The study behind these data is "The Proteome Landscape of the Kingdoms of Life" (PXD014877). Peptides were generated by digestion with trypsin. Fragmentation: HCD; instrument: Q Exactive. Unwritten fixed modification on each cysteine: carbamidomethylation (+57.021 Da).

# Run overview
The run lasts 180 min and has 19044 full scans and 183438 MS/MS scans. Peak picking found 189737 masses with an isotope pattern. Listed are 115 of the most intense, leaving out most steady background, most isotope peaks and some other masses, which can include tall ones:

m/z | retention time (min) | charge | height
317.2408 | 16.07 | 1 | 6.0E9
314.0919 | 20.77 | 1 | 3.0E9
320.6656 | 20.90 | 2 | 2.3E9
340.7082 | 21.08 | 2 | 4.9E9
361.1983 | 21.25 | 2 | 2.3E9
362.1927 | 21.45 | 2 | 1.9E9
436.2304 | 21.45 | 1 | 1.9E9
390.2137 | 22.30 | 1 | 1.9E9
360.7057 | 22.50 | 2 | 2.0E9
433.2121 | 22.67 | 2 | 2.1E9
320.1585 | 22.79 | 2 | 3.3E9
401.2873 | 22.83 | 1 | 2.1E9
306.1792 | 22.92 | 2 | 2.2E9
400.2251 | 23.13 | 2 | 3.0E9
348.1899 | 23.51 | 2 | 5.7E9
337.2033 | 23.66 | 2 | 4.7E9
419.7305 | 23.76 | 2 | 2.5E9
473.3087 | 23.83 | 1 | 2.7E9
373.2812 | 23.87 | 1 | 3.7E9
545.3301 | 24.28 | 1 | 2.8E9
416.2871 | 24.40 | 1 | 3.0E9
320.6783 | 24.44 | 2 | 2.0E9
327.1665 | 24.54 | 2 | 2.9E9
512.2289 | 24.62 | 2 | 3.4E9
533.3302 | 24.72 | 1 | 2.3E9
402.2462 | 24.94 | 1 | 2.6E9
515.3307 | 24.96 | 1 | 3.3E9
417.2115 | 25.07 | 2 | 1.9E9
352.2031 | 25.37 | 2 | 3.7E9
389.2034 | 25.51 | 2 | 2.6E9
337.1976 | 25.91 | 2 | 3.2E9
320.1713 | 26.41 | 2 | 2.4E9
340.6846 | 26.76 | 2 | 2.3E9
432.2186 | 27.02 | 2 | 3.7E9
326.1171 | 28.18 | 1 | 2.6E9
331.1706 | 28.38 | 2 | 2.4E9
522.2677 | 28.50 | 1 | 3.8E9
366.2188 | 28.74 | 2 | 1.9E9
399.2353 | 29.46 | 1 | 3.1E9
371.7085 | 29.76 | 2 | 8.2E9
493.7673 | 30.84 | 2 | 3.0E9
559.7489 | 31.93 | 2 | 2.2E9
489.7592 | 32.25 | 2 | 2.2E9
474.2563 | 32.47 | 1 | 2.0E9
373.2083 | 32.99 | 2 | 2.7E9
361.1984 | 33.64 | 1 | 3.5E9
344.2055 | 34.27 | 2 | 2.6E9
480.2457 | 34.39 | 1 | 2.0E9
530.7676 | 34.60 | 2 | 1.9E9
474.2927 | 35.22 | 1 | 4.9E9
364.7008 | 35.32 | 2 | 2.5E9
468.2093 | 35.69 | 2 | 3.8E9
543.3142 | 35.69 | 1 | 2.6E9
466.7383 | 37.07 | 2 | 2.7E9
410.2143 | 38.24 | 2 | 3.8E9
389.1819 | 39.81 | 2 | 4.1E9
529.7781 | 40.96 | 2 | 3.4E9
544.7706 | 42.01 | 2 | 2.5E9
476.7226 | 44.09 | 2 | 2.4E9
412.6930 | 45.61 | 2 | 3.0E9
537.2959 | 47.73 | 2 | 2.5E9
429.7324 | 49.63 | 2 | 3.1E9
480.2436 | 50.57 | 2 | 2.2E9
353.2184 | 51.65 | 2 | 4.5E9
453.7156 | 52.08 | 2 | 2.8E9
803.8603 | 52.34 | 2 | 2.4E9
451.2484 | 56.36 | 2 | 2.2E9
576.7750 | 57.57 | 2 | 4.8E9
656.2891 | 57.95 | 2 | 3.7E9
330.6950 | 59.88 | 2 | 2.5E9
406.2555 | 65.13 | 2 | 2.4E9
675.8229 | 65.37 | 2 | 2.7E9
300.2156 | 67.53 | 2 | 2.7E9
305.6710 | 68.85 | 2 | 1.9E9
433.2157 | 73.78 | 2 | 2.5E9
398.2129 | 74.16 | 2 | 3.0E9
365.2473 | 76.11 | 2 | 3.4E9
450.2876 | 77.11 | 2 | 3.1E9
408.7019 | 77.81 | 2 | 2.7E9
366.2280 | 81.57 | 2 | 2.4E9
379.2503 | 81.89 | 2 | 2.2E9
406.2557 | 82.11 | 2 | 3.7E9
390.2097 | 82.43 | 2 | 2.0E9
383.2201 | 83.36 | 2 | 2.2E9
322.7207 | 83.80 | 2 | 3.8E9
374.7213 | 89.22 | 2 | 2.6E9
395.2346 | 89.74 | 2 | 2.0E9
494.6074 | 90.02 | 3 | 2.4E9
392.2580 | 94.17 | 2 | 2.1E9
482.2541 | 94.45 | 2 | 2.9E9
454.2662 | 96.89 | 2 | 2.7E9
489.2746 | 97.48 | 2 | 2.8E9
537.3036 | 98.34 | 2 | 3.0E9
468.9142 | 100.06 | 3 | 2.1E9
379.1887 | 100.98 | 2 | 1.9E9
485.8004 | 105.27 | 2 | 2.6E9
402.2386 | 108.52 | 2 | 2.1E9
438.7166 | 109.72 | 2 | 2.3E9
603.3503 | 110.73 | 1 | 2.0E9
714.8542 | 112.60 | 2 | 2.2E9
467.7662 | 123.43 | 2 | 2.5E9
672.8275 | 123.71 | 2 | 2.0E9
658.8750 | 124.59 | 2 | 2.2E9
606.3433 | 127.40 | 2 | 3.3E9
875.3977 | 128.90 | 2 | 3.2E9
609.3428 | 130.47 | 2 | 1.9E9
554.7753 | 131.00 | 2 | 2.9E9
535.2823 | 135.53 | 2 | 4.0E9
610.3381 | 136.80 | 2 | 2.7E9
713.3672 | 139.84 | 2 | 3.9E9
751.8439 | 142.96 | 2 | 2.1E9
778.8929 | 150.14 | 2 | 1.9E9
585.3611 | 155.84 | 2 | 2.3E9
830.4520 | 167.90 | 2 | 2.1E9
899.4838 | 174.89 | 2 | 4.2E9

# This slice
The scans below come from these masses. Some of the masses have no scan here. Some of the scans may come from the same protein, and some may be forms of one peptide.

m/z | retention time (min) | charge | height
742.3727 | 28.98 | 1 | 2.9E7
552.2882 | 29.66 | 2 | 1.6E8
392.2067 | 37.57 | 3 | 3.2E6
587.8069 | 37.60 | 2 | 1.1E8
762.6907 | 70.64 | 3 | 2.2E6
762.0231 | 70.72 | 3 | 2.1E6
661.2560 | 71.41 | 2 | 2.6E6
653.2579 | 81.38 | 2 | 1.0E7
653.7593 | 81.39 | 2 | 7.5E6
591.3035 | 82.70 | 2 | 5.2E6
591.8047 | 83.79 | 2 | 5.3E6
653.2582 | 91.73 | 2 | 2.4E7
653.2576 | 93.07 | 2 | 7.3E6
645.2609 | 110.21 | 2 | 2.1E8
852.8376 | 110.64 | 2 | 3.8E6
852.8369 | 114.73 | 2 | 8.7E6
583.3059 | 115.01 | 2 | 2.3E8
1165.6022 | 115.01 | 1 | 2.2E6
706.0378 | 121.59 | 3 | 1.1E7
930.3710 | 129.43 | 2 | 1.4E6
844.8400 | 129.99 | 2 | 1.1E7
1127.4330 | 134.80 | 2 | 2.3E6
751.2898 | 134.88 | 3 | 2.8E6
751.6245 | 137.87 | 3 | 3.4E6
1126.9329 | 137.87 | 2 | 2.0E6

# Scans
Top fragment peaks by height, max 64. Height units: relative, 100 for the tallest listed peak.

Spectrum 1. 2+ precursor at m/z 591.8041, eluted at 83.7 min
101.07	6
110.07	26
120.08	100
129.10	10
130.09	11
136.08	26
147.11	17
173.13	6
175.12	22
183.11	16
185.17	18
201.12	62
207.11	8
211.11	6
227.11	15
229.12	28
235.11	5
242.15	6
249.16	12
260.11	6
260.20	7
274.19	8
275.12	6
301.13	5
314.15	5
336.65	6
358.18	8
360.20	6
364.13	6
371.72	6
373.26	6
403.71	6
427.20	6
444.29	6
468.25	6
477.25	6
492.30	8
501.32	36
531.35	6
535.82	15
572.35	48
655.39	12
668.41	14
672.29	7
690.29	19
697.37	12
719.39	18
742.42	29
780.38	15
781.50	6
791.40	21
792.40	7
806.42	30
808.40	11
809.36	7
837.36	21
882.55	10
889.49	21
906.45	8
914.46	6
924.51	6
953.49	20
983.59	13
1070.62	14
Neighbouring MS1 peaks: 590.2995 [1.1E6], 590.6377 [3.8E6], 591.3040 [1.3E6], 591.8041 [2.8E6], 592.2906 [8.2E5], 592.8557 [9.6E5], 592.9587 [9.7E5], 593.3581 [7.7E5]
Identified fragments: 120.08 imm F, 201.12 a2, 572.35 y6, 501.32 y5, 806.42 y8, 742.42 y8-CH4SO, 229.12 b2, 175.12 y1, 889.49 y9-CH4SO, 953.49 y9, 719.39 y7, 655.39 y7-CH4SO, 207.11 internal FS-CO, 358.18 b3-H2O, 274.19 y2, 360.20 y7²⁺, 373.26 y3, 211.11 b2-H2O, 477.25 y9²⁺, 403.71 y8²⁺, 371.72 y8-CH4SO²⁺, 444.29 y4, 235.11 internal FS
Putative IDs:
1. EVFSM(ox)AGAVVR picked at isotope +1 - 0.99

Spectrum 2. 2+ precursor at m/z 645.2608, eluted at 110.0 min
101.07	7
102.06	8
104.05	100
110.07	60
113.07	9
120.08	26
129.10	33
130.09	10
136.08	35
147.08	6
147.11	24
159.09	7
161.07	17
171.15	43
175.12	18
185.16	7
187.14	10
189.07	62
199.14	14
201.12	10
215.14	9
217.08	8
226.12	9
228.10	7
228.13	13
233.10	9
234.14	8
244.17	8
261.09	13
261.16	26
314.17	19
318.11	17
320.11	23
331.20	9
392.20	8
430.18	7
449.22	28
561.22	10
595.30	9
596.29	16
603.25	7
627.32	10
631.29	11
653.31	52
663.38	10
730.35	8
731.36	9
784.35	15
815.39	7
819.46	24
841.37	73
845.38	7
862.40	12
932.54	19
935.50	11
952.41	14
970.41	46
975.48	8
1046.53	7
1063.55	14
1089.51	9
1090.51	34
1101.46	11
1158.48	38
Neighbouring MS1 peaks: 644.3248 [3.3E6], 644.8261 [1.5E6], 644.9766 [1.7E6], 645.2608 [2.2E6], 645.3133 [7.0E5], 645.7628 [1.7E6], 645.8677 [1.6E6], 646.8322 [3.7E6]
Identified fragments: 104.05 imm M, 841.37 y8, 189.07 b2, 653.31 y6, 970.41 y9, 1158.48 y11, 129.10 y1-H2O, 449.22 y4, 261.16 y2, 120.08 imm F, 147.11 y1, 320.11 b3, 318.11 internal GME, 161.07 a2, 596.29 y5, 784.35 y7, 952.41 y9-H2O, 261.09 internal ME, 1101.46 y10, 130.09 y1-NH3, 233.10 internal ME-CO, 392.20 y3, 102.06 imm E
Putative IDs:
1. MGMEGMGFGMNK - 0.99

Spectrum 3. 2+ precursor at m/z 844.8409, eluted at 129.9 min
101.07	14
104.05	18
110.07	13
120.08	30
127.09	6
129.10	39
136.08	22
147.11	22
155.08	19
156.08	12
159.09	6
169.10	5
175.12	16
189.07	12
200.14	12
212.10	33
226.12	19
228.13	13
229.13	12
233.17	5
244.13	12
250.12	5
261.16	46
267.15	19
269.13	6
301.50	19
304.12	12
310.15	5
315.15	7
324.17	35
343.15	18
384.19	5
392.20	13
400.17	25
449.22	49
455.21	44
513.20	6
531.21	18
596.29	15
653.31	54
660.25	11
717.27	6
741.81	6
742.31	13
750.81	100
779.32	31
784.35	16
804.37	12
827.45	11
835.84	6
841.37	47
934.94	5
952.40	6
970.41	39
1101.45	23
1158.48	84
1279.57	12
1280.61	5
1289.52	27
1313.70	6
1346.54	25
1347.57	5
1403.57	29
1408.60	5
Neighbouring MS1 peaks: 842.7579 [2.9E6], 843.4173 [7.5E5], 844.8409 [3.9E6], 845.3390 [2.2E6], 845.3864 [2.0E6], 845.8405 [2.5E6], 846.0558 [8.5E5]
Against scan 2, the neutral mass is about 399.16 Da heavier. The peaks in common include that scan's y4, y5, y6, y7, y8, y9, y10 and y11.
Identified fragments: 750.81 y15²⁺, 1158.48 y11, 653.31 y6, 449.22 y4, 841.37 y8, 261.16 y2, 970.41 y9, 129.10 y1-H2O, 212.10 internal GPG, 779.32 y16²⁺, 120.08 imm F, 1403.57 y14, 1289.52 y12, 400.17 b5, 1346.54 y13, 1101.45 y10, 147.11 y1, 155.08 internal GP, 104.05 imm M, 343.15 b4, 531.21 b6, 784.35 y7, 596.29 y5, 392.20 y3, 189.07 b2, 244.13 y2-NH3, 315.15 a4, 127.09 internal GP-CO, 741.81 y15-H2O²⁺, 835.84 p-H2O²⁺, 269.13 internal GPGG, 952.40 y9-H2O, 513.20 b6-H2O
Putative IDs:
1. MGPGGMGMEGMGFGMNK - 0.99

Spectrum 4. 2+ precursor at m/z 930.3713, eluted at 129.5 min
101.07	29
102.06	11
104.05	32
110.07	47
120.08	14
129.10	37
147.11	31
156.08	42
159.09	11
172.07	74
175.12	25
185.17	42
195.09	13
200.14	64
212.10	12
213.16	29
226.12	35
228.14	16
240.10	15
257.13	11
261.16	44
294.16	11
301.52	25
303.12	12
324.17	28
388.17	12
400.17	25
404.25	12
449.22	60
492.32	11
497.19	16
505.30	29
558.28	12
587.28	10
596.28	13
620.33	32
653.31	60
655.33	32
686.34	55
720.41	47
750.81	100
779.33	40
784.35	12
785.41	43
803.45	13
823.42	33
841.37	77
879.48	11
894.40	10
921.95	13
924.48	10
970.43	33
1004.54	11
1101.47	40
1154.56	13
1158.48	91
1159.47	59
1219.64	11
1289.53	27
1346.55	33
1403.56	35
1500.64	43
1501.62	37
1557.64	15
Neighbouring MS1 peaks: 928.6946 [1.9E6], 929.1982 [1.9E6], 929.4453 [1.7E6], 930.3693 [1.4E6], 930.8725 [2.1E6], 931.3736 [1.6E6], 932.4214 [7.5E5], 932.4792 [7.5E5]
Compared with scan 3, this peptide measures about 171.06 Da heavier. Recurring here: scan 3's y9, y10, y11, y12, y13, y14, y15²⁺ and y16²⁺.
Identified fragments: 750.81 y15²⁺, 1158.48 y11, 841.37 y8, 172.07 b2, 653.31 y6, 449.22 y4, 261.16 y2, 1500.64 y15, 1101.47 y10, 779.33 y16²⁺, 129.10 y1-H2O, 1403.56 y14, 1346.55 y13, 970.43 y9, 104.05 imm M, 147.11 y1, 1289.53 y12, 400.17 internal NMGP, 497.19 b6-NH3, 1557.64 y16, 120.08 imm F, 596.28 y5, 212.10 internal GPG, 303.12 b3, 784.35 y7, 102.06 imm E
Putative IDs:
1. GNMGPGGMGMEGMGFGMNK - 0.99

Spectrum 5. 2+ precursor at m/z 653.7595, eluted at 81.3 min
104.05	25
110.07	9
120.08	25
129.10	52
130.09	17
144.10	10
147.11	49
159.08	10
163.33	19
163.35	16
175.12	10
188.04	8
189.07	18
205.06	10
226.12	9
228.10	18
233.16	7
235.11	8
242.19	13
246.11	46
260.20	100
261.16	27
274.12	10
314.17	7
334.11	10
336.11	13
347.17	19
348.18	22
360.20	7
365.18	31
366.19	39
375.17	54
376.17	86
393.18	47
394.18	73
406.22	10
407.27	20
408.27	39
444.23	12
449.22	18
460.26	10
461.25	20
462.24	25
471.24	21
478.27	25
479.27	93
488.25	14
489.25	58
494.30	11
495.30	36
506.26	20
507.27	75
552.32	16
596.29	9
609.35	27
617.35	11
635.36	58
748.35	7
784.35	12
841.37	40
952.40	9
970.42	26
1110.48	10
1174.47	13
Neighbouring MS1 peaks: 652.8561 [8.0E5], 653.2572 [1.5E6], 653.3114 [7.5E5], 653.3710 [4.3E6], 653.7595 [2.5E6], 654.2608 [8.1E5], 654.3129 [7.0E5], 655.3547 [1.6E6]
Identified fragments: 375.17 y3-NH3, 129.10 y1-H2O, 147.11 y1, 841.37 y8, 261.16 y2, 970.42 y9, 104.05 imm M, 120.08 imm F, 189.07 b2, 449.22 y4, 130.09 y1-NH3, 336.11 b3, 1174.47 y11, 784.35 y7, 334.11 internal GM(ox)E, 1110.48 y11-CH4SO, 952.40 y9-H2O, 596.29 y5
Putative IDs:
1. MGM(ox)EGMGFGMNK picked at isotope +1 - 0.95

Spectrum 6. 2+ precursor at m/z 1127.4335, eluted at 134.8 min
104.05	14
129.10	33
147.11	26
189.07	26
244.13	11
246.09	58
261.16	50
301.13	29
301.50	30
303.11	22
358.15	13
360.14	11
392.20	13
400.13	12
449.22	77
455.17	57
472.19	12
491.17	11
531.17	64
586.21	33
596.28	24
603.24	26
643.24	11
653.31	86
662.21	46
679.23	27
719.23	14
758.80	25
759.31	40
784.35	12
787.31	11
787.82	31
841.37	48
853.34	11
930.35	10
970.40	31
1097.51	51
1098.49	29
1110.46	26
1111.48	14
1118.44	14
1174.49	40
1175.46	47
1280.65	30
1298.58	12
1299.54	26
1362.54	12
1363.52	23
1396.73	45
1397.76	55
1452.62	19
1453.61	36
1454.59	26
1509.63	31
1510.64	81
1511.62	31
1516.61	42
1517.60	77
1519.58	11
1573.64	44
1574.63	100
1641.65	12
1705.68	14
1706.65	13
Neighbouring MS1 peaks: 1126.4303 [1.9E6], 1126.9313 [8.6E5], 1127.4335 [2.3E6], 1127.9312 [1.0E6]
Identified fragments: 653.31 y6, 1510.64 y16-CH4SO+i, 449.22 y4, 531.17 b6-NH3, 246.09 b3, 261.16 y2, 841.37 y8, 662.21 b7-NH3, 1573.64 y16, 1516.61 y15, 759.31 y15²⁺+i, 129.10 y1-H2O, 970.40 y9, 787.82 y16²⁺+i, 1509.63 y16-CH4SO, 679.23 b7, 189.07 b2, 147.11 y1, 758.80 y15²⁺, 596.28 y5, 303.11 internal MGN, 104.05 imm M, 719.23 b8-NH3, 392.20 y3, 784.35 y7, 1362.54 y13, 360.14 internal GMGN, 787.31 y16²⁺, 244.13 y2-NH3
Putative IDs:
1. GMGMGNMGPGGM(ox)GMEGMGFGMNK picked at isotope +2 - 0.55
2. GMGMGNMGPGGMGM(ox)EGMGFGMNK picked at isotope +2 - 0.45
The doubt is over which residue is modified.

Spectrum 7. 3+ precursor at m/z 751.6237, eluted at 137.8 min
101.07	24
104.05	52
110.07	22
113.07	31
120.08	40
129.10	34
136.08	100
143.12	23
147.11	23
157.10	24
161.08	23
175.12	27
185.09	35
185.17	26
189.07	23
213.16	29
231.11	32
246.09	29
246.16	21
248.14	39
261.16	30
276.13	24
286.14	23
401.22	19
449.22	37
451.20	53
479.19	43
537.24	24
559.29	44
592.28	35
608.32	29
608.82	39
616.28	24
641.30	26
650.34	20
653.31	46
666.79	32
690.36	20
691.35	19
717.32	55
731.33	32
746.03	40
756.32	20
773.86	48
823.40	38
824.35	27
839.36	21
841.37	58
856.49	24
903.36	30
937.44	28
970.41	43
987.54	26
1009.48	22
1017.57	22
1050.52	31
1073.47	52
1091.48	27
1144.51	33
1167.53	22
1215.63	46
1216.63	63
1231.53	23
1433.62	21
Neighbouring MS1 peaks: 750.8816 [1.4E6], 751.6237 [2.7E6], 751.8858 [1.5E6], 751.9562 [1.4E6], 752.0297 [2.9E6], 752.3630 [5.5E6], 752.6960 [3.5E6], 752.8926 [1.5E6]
Identified fragments: 841.37 y8, 104.05 imm M, 653.31 y6, 970.41 y9, 120.08 imm F, 449.22 y4, 129.10 y1-H2O, 261.16 y2, 246.09 b3, 189.07 b2, 161.08 a2, 147.11 y1
Putative IDs:
1. GMGMGNMGPGGMGM(ox)EGMGFGMNK picked at isotope +1 - 0.35
2. GMGMGNMGPGGM(ox)GMEGMGFGMNK picked at isotope +1 - 0.30
3. GMGMGNM(ox)GPGGMGMEGMGFGMNK picked at isotope +1 - 0.15
4. GMGM(ox)GNMGPGGMGMEGMGFGMNK picked at isotope +1 - 0.10
The doubt is over which residue is modified.

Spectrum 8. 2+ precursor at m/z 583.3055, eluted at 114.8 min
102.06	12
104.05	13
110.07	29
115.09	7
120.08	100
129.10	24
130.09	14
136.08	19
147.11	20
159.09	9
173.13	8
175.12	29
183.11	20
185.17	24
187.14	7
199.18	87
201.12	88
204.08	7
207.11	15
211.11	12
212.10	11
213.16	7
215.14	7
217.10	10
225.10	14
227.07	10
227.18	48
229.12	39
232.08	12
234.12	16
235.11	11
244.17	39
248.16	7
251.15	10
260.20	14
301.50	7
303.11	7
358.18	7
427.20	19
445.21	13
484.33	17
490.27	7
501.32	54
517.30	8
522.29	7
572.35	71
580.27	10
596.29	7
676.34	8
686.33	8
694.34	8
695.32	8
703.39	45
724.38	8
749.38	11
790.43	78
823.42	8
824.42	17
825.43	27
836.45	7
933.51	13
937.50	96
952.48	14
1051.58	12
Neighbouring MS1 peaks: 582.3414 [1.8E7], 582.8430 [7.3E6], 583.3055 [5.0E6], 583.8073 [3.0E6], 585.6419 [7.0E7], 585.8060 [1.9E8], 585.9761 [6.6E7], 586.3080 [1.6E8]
Identified fragments: 120.08 imm F, 937.50 y9, 201.12 a2, 790.43 y8, 572.35 y6, 501.32 y5, 703.39 y7, 229.12 b2, 175.12 y1, 207.11 internal FS-CO, 445.21 b4-H2O, 104.05 imm M, 102.06 a1, 211.11 b2-H2O, 235.11 internal FS, 217.10 internal FS-H2O, 358.18 b3-H2O
Putative IDs:
1. EVFSMAGAVVR - 0.99

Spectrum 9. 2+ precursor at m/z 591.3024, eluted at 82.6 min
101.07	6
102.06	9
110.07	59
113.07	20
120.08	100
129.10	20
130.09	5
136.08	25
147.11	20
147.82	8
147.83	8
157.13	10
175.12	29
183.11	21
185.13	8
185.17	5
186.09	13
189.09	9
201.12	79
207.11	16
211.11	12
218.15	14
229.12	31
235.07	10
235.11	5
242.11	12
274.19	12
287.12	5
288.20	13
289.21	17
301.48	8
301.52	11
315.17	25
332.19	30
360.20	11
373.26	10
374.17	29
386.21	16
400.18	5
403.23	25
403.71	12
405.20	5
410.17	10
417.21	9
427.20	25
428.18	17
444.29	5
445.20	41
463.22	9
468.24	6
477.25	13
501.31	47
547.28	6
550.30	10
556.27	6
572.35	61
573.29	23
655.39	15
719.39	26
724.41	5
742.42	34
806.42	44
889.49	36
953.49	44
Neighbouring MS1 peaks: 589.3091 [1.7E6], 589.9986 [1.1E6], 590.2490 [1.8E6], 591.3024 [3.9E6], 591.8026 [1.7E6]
Relative to scan 8, the neutral mass is about 15.99 Da heavier. Shared peaks include scan 8's b2, y1, y5 and y6. Moved by the same mass: scan 8's y7 to 719.39, y8 to 806.42, y9 to 953.49.
Identified fragments: 120.08 imm F, 201.12 a2, 572.35 y6, 501.31 y5, 806.42 y8, 953.49 y9, 889.49 y9-CH4SO, 742.42 y8-CH4SO, 229.12 b2, 175.12 y1, 719.39 y7, 207.11 internal FS-CO, 655.39 y7-CH4SO, 477.25 y9²⁺, 274.19 y2, 403.71 y8²⁺, 211.11 b2-H2O, 360.20 y7²⁺, 373.26 y3, 235.07 internal SM(ox), 463.22 b4, 102.06 a1, 468.24 y9-H2O²⁺, 444.29 y4, 235.11 internal FS
Putative IDs:
1. EVFSM(ox)AGAVVR - 0.99

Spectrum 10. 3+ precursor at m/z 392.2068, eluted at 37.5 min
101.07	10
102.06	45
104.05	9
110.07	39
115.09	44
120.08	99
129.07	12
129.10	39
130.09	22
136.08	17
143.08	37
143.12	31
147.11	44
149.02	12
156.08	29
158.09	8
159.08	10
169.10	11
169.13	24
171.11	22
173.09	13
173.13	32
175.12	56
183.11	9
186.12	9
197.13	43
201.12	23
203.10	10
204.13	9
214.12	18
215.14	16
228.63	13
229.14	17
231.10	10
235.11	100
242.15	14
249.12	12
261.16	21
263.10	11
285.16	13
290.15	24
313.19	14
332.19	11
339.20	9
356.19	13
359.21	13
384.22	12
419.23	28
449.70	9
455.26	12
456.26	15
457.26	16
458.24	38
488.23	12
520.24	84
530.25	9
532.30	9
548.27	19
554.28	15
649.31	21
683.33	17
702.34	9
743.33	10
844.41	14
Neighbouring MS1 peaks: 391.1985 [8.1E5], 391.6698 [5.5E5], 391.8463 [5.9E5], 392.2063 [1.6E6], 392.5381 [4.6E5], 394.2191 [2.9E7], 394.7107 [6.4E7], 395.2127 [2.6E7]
Identified fragments: 102.06 imm E, 147.11 y1, 115.09 a2, 129.10 y1-H2O, 143.08 b2, 130.09 y1-NH3, 649.31 y7, 261.16 y3, 548.27 y6, 214.12 b3, 242.15 internal AAV, 844.41 y10-H2O, 313.19 b4, 384.22 b5, 455.26 b6, 332.19 y4, 186.12 a3, 702.34 y8-H2O, 204.13 y2
Putative IDs:
1. AAAVAAATESAGGK - 0.99

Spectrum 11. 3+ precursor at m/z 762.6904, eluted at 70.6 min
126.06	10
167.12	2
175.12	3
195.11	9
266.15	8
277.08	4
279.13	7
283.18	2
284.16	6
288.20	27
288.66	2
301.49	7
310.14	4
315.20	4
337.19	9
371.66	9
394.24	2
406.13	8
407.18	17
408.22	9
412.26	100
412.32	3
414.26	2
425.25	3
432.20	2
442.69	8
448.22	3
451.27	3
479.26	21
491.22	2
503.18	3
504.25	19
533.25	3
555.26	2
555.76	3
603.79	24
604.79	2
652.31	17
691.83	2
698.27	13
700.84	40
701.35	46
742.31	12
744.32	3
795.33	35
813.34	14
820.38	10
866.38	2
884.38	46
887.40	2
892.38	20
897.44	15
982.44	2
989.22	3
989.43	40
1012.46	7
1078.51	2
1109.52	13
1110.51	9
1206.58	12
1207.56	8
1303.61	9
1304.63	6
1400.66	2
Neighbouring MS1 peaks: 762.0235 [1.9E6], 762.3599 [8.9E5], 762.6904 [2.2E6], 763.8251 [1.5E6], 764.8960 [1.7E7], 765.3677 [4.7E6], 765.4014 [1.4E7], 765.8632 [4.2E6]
Identified fragments: 412.26 y4, 701.35 y16²⁺+i, 884.38 b9, 700.84 y16²⁺, 795.33 b8-H2O, 603.79 y14²⁺, 479.26 internal PPAAAA, 504.25 internal PPPPN(deam), 652.31 y15²⁺, 897.44 y11, 813.34 b8, 1109.52 y13, 742.31 b7, 1206.58 y14, 820.38 b9-CH4SO, 408.22 internal PPAAA, 337.19 internal PPAA, 195.11 internal PP, 1303.61 y15, 406.13 b3, 266.15 internal PPA, 1012.46 y12, 315.20 y3, 277.08 b2, 310.14 internal PPN(deam), 555.76 y13²⁺+i, 503.18 b4, 1400.66 y16, 691.83 y16-H2O²⁺, 866.38 b9-H2O, 167.12 internal PP-CO, 394.24 y4-H2O, 555.26 y13²⁺
Putative IDs:
1. M(ox)EEPPAAAAPPPPN(deam)GAGGAGDPPAK picked at isotope +2 - 0.90

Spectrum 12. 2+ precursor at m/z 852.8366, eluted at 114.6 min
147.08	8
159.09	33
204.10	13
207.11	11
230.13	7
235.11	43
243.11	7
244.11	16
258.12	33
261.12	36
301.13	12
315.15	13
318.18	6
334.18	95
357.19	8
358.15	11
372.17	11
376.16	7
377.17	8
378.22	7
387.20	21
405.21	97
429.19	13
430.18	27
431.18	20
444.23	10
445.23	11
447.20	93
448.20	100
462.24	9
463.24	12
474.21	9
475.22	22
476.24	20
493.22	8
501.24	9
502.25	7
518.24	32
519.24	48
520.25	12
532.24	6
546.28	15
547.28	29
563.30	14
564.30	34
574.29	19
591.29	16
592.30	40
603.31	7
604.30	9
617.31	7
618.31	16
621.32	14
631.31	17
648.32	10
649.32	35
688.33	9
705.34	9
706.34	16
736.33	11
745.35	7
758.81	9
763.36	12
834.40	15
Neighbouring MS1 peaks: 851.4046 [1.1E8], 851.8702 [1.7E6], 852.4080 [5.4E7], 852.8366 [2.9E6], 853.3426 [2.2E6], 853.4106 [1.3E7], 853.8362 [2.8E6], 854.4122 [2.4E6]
Identified fragments: 258.12 a3, 758.81 y15²⁺
Putative IDs:
1. MGPGGMGM(ox)EGMGFGMNK - 0.20
2. MGPGGMGMEGMGFGM(ox)NK - 0.15
3. MGPGGM(ox)GMEGMGFGMNK - 0.10
4. MGPGGMGMEGM(ox)GFGMNK - 0.05
The doubt is over which residue is modified.

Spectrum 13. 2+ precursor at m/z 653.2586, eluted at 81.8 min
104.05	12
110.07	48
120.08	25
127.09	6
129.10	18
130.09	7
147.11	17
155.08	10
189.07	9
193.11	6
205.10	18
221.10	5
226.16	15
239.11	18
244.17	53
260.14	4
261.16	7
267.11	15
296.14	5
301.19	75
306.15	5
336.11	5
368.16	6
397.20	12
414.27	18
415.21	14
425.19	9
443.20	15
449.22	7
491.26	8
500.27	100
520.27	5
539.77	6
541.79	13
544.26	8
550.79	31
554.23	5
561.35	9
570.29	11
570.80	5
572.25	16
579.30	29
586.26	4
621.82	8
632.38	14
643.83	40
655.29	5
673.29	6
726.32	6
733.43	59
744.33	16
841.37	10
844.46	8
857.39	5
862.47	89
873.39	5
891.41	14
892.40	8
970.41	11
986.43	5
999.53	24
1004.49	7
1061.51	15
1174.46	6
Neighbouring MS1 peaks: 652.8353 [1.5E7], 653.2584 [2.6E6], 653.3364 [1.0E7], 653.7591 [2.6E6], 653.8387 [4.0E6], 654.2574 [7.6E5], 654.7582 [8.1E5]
Compared with scan 2, the neutral mass is about 16.00 Da heavier. Shared peaks include scan 2's b2, y1, y2, y4, y8 and y9. Moved by the same mass: that scan's b3 to 336.11.
Identified fragments: 120.08 imm F, 129.10 y1-H2O, 147.11 y1, 104.05 imm M, 970.41 y9, 841.37 y8, 189.07 b2, 449.22 y4, 261.16 y2, 130.09 y1-NH3, 336.11 b3
Putative IDs:
1. MGM(ox)EGMGFGMNK - 0.90

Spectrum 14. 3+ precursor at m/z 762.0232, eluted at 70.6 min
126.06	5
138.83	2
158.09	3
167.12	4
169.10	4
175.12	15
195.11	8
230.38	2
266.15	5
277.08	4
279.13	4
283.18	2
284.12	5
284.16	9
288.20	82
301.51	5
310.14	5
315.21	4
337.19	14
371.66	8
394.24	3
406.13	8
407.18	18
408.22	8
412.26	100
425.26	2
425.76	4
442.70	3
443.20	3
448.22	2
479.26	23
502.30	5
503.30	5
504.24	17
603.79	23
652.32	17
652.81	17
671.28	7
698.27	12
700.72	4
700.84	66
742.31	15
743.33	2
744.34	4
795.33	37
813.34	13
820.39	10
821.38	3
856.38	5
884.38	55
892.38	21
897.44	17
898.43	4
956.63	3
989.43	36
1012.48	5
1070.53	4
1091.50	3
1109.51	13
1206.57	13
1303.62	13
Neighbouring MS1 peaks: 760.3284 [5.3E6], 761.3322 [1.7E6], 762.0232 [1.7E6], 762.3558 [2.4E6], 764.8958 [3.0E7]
Identified fragments: 412.26 y4, 700.84 y16²⁺, 884.38 b9, 795.33 b8-H2O, 603.79 y14²⁺, 479.26 internal PPAAAA, 897.44 y11, 652.32 y15²⁺, 504.24 internal PPPPN(deam), 742.31 b7, 337.19 internal PPAA, 1206.57 y14, 1303.62 y15, 813.34 b8, 1109.51 y13, 820.39 b9-CH4SO, 406.13 b3, 408.22 internal PPAAA, 195.11 internal PP, 671.28 b6, 1012.48 y12, 266.15 internal PPA, 310.14 internal PPN(deam), 277.08 b2, 169.10 internal PA, 167.12 internal PP-CO, 315.21 y3, 1091.50 y13-H2O, 394.24 y4-H2O
Putative IDs:
1. M(ox)EEPPAAAAPPPPN(deam)GAGGAGDPPAK - 0.98

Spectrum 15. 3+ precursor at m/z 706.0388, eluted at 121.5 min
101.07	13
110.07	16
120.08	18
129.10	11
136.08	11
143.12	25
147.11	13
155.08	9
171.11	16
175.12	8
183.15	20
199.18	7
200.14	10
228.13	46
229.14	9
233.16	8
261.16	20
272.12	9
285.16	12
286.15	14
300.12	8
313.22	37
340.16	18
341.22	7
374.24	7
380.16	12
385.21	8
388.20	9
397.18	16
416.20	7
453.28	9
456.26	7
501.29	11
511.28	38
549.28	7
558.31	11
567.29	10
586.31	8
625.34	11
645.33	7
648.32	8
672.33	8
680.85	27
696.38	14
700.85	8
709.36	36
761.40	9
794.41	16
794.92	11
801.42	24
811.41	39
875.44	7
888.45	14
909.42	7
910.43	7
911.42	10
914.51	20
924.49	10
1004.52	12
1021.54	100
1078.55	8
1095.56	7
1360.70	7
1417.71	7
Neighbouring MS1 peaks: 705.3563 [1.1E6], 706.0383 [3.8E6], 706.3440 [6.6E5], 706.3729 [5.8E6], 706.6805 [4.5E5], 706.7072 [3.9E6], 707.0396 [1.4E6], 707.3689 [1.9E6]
Identified fragments: 1021.54 y9, 228.13 b3, 811.41 y7, 511.28 y9²⁺, 313.22 a4, 709.36 y14²⁺, 680.85 y13²⁺, 143.12 a2, 261.16 y2, 340.16 internal PGGQ, 110.07 imm H, 171.11 b2, 696.38 y6, 888.45 y18²⁺, 101.07 imm Q, 147.11 y1, 285.16 internal GGIG, 1004.52 y9-NH3, 129.10 y1-H2O, 625.34 y5, 558.31 a7, 200.14 a3, 924.49 y8, 155.08 internal GP, 586.31 b7, 700.85 y14-NH3²⁺, 374.24 y3, 341.22 b4, 1360.70 y13, 1417.71 y14, 1095.56 b13
Putative IDs:
1. LGGIGMGLGPGGQPIDANHLNK - 0.99

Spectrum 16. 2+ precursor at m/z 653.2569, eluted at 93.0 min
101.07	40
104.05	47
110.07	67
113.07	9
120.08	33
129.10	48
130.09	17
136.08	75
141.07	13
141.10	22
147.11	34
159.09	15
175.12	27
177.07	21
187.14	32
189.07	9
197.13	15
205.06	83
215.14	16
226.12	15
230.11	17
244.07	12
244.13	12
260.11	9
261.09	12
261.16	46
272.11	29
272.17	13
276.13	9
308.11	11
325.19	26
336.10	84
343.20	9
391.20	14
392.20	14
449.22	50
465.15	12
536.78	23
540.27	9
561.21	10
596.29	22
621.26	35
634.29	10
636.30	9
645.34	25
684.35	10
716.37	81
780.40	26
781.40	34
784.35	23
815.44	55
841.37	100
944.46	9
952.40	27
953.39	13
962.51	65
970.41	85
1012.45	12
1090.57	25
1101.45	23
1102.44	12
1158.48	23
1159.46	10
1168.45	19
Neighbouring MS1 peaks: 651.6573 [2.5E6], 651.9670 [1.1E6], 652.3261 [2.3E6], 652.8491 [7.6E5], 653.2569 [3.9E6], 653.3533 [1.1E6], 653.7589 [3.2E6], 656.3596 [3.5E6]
Same precursor as scan 13, but 11 min later. A modification may sit on another residue here, which would move the fragments between the two sites. Recurring here: that scan's b3, y1, y2, y4, y8 and y9.
Identified fragments: 841.37 y8, 970.41 y9, 336.10 b3, 205.06 b2, 449.22 y4, 129.10 y1-H2O, 104.05 imm M, 261.16 y2, 621.26 p-CH4SO²⁺, 147.11 y1, 120.08 imm F, 272.11 b3-CH4SO, 952.40 y9-H2O, 1158.48 y11, 1101.45 y10, 784.35 y7, 596.29 y5, 177.07 a2, 130.09 y1-NH3, 392.20 y3, 953.39 y9-NH3, 141.07 b2-CH4SO, 465.15 b4, 244.13 y2-NH3, 261.09 internal ME, 308.11 a3, 189.07 internal GM
Putative IDs:
1. M(ox)GMEGMGFGMNK - 0.99

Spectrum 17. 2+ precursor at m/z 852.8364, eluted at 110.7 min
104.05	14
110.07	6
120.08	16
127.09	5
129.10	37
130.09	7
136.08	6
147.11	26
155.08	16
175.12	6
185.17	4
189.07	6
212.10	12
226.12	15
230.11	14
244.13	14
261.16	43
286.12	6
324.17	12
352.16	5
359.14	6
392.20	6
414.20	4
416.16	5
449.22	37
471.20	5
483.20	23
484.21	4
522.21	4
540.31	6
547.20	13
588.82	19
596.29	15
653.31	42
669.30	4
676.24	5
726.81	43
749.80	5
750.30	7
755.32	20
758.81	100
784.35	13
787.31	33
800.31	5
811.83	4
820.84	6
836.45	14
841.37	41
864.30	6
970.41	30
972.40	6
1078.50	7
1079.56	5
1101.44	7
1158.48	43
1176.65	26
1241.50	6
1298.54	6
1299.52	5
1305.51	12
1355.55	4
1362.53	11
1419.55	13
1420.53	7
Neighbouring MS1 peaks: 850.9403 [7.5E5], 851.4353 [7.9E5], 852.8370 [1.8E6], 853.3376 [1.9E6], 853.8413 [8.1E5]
Compared with scan 3, this peptide measures about 15.99 Da heavier. The peaks in common include that scan's y4, y5, y6, y7, y8, y9, y10 and y11. Moved by the same mass, divided by the ion's charge: scan 3's b6 to 547.20, y12 to 1305.51, y13 to 1362.53, y14 to 1419.55, y15²⁺ to 758.81.
Identified fragments: 758.81 y15²⁺, 261.16 y2, 1158.48 y11, 726.81 y15-CH4SO²⁺, 653.31 y6, 841.37 y8, 449.22 y4, 129.10 y1-H2O, 787.31 y16²⁺, 970.41 y9, 147.11 y1, 483.20 b6-CH4SO, 755.32 y16-CH4SO²⁺, 155.08 internal GP, 120.08 imm F, 596.29 y5, 104.05 imm M, 244.13 y2-NH3, 1419.55 y14, 784.35 y7, 547.20 b6, 212.10 internal GPG, 1305.51 y12, 1362.53 y13, 1101.44 y10, 130.09 y1-NH3, 750.30 y15-NH3²⁺, 1298.54 y13-CH4SO, 820.84 p-CH4SO²⁺, 392.20 y3, 864.30 b9, 359.14 internal PGGM(ox), 189.07 b2, 286.12 b3, 127.09 internal GP-CO, 749.80 y15-H2O²⁺, 800.31 b9-CH4SO, 416.16 internal PGGM(ox)G, 1355.55 y14-CH4SO
Putative IDs:
1. MGPGGM(ox)GMEGMGFGMNK - 0.99

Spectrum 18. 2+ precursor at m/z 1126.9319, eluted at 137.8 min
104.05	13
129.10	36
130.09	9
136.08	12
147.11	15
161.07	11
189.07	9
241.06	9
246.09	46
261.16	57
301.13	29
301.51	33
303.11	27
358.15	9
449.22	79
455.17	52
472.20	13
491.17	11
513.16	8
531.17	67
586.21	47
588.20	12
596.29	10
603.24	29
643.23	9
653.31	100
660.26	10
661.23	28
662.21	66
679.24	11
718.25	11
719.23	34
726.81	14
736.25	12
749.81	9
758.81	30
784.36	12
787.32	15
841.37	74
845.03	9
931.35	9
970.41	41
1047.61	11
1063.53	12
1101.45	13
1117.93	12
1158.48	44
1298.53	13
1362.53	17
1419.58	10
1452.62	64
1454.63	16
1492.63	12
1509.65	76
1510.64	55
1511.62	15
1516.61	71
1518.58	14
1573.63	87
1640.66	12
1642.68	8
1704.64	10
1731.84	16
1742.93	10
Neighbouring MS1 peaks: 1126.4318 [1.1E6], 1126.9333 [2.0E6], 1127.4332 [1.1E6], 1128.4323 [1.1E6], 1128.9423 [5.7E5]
Identified fragments: 653.31 y6, 1573.63 y16, 449.22 y4, 841.37 y8, 1516.61 y15, 531.17 b6-NH3, 662.21 b7-NH3, 1452.62 y15-CH4SO, 261.16 y2, 246.09 b3, 1158.48 y11, 970.41 y9, 129.10 y1-H2O, 719.23 b8-NH3, 758.81 y15²⁺, 661.23 b7-H2O, 303.11 internal MGN, 1362.53 y13, 787.32 y16²⁺, 147.11 y1, 726.81 y15-CH4SO²⁺, 1101.45 y10, 104.05 imm M, 1298.53 y13-CH4SO, 784.36 y7, 736.25 b8, 1117.93 p-NH3²⁺, 161.07 a2, 679.24 b7, 718.25 b8-H2O, 596.29 y5, 749.81 y15-H2O²⁺, 130.09 y1-NH3, 189.07 b2
Putative IDs:
1. GMGMGNMGPGGM(ox)GMEGMGFGMNK picked at isotope +1 - 0.99

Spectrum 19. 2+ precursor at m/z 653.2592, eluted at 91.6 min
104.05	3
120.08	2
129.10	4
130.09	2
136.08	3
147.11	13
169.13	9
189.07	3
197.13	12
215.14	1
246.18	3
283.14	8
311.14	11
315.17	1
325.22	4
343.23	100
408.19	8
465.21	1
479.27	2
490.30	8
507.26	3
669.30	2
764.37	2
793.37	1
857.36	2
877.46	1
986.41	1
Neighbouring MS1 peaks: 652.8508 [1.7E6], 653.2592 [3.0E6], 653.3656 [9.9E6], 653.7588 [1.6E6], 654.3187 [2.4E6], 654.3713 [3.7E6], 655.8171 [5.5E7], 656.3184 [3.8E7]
Compared with scan 2, the neutral mass is about 16.00 Da heavier. Shared peaks include that scan's b2 and y1. Moved by the same mass: that scan's y3 to 408.19, y4 to 465.21, y6 to 669.30, y8 to 857.36, y9 to 986.41.
Identified fragments: 147.11 y1, 408.19 y3, 129.10 y1-H2O, 104.05 imm M, 189.07 b2, 857.36 y8, 130.09 y1-NH3, 120.08 imm F, 669.30 y6, 793.37 y8-CH4SO, 986.41 y9, 465.21 y4
Putative IDs:
1. MGMEGMGFGM(ox)NK - 0.99

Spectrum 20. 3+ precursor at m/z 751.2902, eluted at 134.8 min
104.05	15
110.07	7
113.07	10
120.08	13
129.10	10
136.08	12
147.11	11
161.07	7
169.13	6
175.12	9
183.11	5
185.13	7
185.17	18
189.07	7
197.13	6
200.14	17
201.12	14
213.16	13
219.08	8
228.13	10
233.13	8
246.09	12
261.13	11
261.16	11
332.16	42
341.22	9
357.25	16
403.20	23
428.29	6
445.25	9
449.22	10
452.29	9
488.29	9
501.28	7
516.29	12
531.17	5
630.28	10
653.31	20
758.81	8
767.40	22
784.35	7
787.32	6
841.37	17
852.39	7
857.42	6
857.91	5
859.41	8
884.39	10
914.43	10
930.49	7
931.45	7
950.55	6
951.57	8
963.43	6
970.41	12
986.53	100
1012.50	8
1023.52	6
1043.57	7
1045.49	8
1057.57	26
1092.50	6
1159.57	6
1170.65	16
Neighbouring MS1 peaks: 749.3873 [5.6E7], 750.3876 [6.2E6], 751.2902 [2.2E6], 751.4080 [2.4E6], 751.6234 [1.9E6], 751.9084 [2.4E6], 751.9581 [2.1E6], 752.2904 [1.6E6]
Compared with scan 17, the neutral mass is about 547.19 Da heavier. Recurring here: that scan's y2, y4, y6, y7, y8, y9, y15²⁺ and y16²⁺.
Identified fragments: 653.31 y6, 841.37 y8, 104.05 imm M, 120.08 imm F, 246.09 b3, 970.41 y9, 261.16 y2, 147.11 y1, 449.22 y4, 129.10 y1-H2O, 758.81 y15²⁺, 189.07 b2, 784.35 y7, 161.07 a2, 787.32 y16²⁺, 531.17 b6-NH3
Putative IDs:
1. GMGMGNMGPGGMGM(ox)EGMGFGMNK - 0.60
2. GMGMGNMGPGGM(ox)GMEGMGFGMNK - 0.35
The doubt is over which residue is modified.

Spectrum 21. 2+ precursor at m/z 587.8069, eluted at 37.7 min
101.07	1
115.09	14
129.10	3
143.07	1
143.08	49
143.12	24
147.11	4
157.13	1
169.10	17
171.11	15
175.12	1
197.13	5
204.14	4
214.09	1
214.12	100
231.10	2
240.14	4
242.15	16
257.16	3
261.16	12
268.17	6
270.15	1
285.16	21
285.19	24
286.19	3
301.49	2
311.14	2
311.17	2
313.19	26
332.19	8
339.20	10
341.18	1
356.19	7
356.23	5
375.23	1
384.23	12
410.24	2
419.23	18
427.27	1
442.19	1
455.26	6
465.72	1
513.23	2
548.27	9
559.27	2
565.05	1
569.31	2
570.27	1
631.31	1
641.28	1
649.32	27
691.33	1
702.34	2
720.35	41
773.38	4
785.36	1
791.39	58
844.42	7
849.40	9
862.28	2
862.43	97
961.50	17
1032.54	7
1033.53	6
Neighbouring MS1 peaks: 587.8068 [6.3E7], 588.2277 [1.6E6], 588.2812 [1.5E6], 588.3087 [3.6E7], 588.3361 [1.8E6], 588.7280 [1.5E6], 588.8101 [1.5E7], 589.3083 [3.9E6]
Same neutral mass as scan 10, in a different charge state and at about the same time. Recurring here: that scan's b5, b6, y1, y2, y3, y4, y6 and y7.
Identified fragments: 214.12 b3, 862.43 y10, 791.39 y9, 143.08 b2, 720.35 y8, 649.32 y7, 313.19 b4, 143.12 internal AV-CO, 285.19 a4, 419.23 y5, 961.50 y11, 242.15 internal AAV, 171.11 internal AV, 115.09 a2, 384.23 b5, 261.16 y3, 548.27 y6, 332.19 y4, 1032.54 y12, 844.42 y10-H2O, 455.26 b6, 356.23 a5, 773.38 y9-H2O, 204.14 y2, 147.11 y1, 129.10 y1-H2O, 702.34 y8-H2O, 231.10 internal TE, 631.31 y7-H2O
Putative IDs:
1. AAAVAAATESAGGK - 0.99

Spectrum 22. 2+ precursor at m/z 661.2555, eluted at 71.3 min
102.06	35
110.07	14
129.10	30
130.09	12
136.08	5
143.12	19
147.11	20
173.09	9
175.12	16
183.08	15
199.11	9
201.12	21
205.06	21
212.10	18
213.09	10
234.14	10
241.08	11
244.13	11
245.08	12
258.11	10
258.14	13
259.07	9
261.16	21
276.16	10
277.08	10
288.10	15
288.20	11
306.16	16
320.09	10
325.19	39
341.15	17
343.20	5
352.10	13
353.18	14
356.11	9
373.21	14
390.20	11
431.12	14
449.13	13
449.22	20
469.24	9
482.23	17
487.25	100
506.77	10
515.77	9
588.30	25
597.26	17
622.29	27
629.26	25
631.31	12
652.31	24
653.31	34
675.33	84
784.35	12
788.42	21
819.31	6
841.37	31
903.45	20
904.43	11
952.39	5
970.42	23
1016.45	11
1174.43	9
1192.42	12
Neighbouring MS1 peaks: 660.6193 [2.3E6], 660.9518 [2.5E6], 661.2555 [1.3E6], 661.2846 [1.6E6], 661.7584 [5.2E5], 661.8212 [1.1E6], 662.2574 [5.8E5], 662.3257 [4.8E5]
Compared with scan 13, this peptide measures about 15.99 Da heavier. Shared peaks include scan 13's y1, y2, y4, y8 and y9. Shifted by that mass: scan 13's b2 to 205.06, b3 to 352.10.
Identified fragments: 102.06 imm E, 653.31 y6, 841.37 y8, 129.10 y1-H2O, 629.26 p-CH4SO²⁺, 970.42 y9, 261.16 y2, 205.06 b2, 147.11 y1, 449.22 y4, 288.10 b3-CH4SO, 352.10 b3, 130.09 y1-NH3, 784.35 y7, 244.13 y2-NH3, 952.39 y9-H2O
Putative IDs:
1. M(ox)GM(ox)EGMGFGMNK - 0.99
Probably mixed in: EAGIEM(ox)GDEEDLSTPNEK, 3+, precursor 660.62. Ions: 258.11 b3, 276.16 y2, 390.20 y3, 487.25 y4, 675.33 y6, 788.42 y7, 903.45 y8

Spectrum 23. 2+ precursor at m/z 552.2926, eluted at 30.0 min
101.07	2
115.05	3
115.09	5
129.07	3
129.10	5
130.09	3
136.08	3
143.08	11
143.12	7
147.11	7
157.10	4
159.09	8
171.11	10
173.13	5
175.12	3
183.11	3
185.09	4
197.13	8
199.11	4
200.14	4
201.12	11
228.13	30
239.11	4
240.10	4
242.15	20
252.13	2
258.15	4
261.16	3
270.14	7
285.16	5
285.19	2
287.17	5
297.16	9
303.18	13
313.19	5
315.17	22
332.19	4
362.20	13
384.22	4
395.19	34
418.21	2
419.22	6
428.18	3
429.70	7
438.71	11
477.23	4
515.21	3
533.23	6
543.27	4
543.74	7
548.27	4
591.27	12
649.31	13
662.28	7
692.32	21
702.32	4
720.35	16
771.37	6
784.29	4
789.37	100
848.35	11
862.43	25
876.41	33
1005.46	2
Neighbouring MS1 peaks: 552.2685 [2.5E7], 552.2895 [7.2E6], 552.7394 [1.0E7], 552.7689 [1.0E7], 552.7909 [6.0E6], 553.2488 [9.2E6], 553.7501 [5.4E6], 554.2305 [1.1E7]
Against scan 10, the neutral mass is about 71.03 Da lighter. Recurring here: scan 10's b2, y1, y3, y4, y6 and y7. Shifted by that mass: that scan's b4 to 242.15 (b3 here), b5 to 313.19 (b4 here).
Identified fragments: 862.43 y10, 315.17 y4-NH3, 242.15 b3, 720.35 y8, 649.31 y7, 143.08 b2, 147.11 y1, 419.22 y5, 313.19 b4, 115.09 a2, 129.10 y1-H2O, 384.22 b5, 548.27 y6, 332.19 y4, 130.09 y1-NH3, 261.16 y3, 285.19 a4
Putative IDs:
1. AAVAAATESAGGK - 0.90

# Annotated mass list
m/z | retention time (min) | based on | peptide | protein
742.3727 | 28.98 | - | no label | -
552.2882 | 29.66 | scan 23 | AAVAAATESAGGK | HNRNPM
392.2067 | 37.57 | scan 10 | AAAVAAATESAGGK | HNRNPM
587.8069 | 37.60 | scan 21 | AAAVAAATESAGGK | HNRNPM
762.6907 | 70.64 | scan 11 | M(ox)EEPPAAAAPPPPN(deam)GAGGAGDPPAK picked at isotope +2 | HNRNPM
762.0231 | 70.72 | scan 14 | M(ox)EEPPAAAAPPPPN(deam)GAGGAGDPPAK | HNRNPM
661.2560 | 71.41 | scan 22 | M(ox)GM(ox)EGMGFGMNK | HNRNPM
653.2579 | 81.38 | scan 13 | MGM(ox)EGMGFGMNK | HNRNPM
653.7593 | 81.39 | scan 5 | MGM(ox)EGMGFGMNK picked at isotope +1 | HNRNPM
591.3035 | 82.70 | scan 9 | EVFSM(ox)AGAVVR | HNRNPM
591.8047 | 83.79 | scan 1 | EVFSM(ox)AGAVVR picked at isotope +1 | HNRNPM
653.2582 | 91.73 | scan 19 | MGMEGMGFGM(ox)NK | HNRNPM
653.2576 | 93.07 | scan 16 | M(ox)GMEGMGFGMNK | HNRNPM
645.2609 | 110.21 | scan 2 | MGMEGMGFGMNK | HNRNPM
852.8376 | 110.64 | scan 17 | MGPGGM(ox)GMEGMGFGMNK | HNRNPM
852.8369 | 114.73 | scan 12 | MGPGGMGM(ox)EGMGFGMNK (only a guess) | HNRNPM, if the peptide is right
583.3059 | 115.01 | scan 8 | EVFSMAGAVVR | HNRNPM
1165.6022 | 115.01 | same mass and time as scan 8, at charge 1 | EVFSMAGAVVR | HNRNPM
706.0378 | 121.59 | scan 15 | LGGIGMGLGPGGQPIDANHLNK | HNRNPM
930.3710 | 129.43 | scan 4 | GNMGPGGMGMEGMGFGMNK | HNRNPM
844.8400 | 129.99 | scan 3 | MGPGGMGMEGMGFGMNK | HNRNPM
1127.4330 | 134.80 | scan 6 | GMGMGNMGPGGM(ox)GMEGMGFGMNK picked at isotope +2 (site uncertain) | HNRNPM
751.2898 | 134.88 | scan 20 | GMGMGNMGPGGMGM(ox)EGMGFGMNK (site uncertain) | HNRNPM
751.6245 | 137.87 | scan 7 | GMGMGNMGPGGMGM(ox)EGMGFGMNK picked at isotope +1 (site uncertain) | HNRNPM
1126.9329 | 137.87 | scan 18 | GMGMGNMGPGGM(ox)GMEGMGFGMNK picked at isotope +1 | HNRNPM

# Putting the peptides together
- Scans 1, 2, 3, 4, 5, 6, 7, 8, 9, 10, 11, 13, 14, 15, 16, 17, 18, 19, 20, 21, 22 and 23: 9 peptides of Heterogeneous nuclear ribonucleoprotein M (HNRNPM, A0A8V1AIA0). These scans cover residues 4-42, 257-267 and 336-380 of its 772 residues. Scan 12 may belong here too.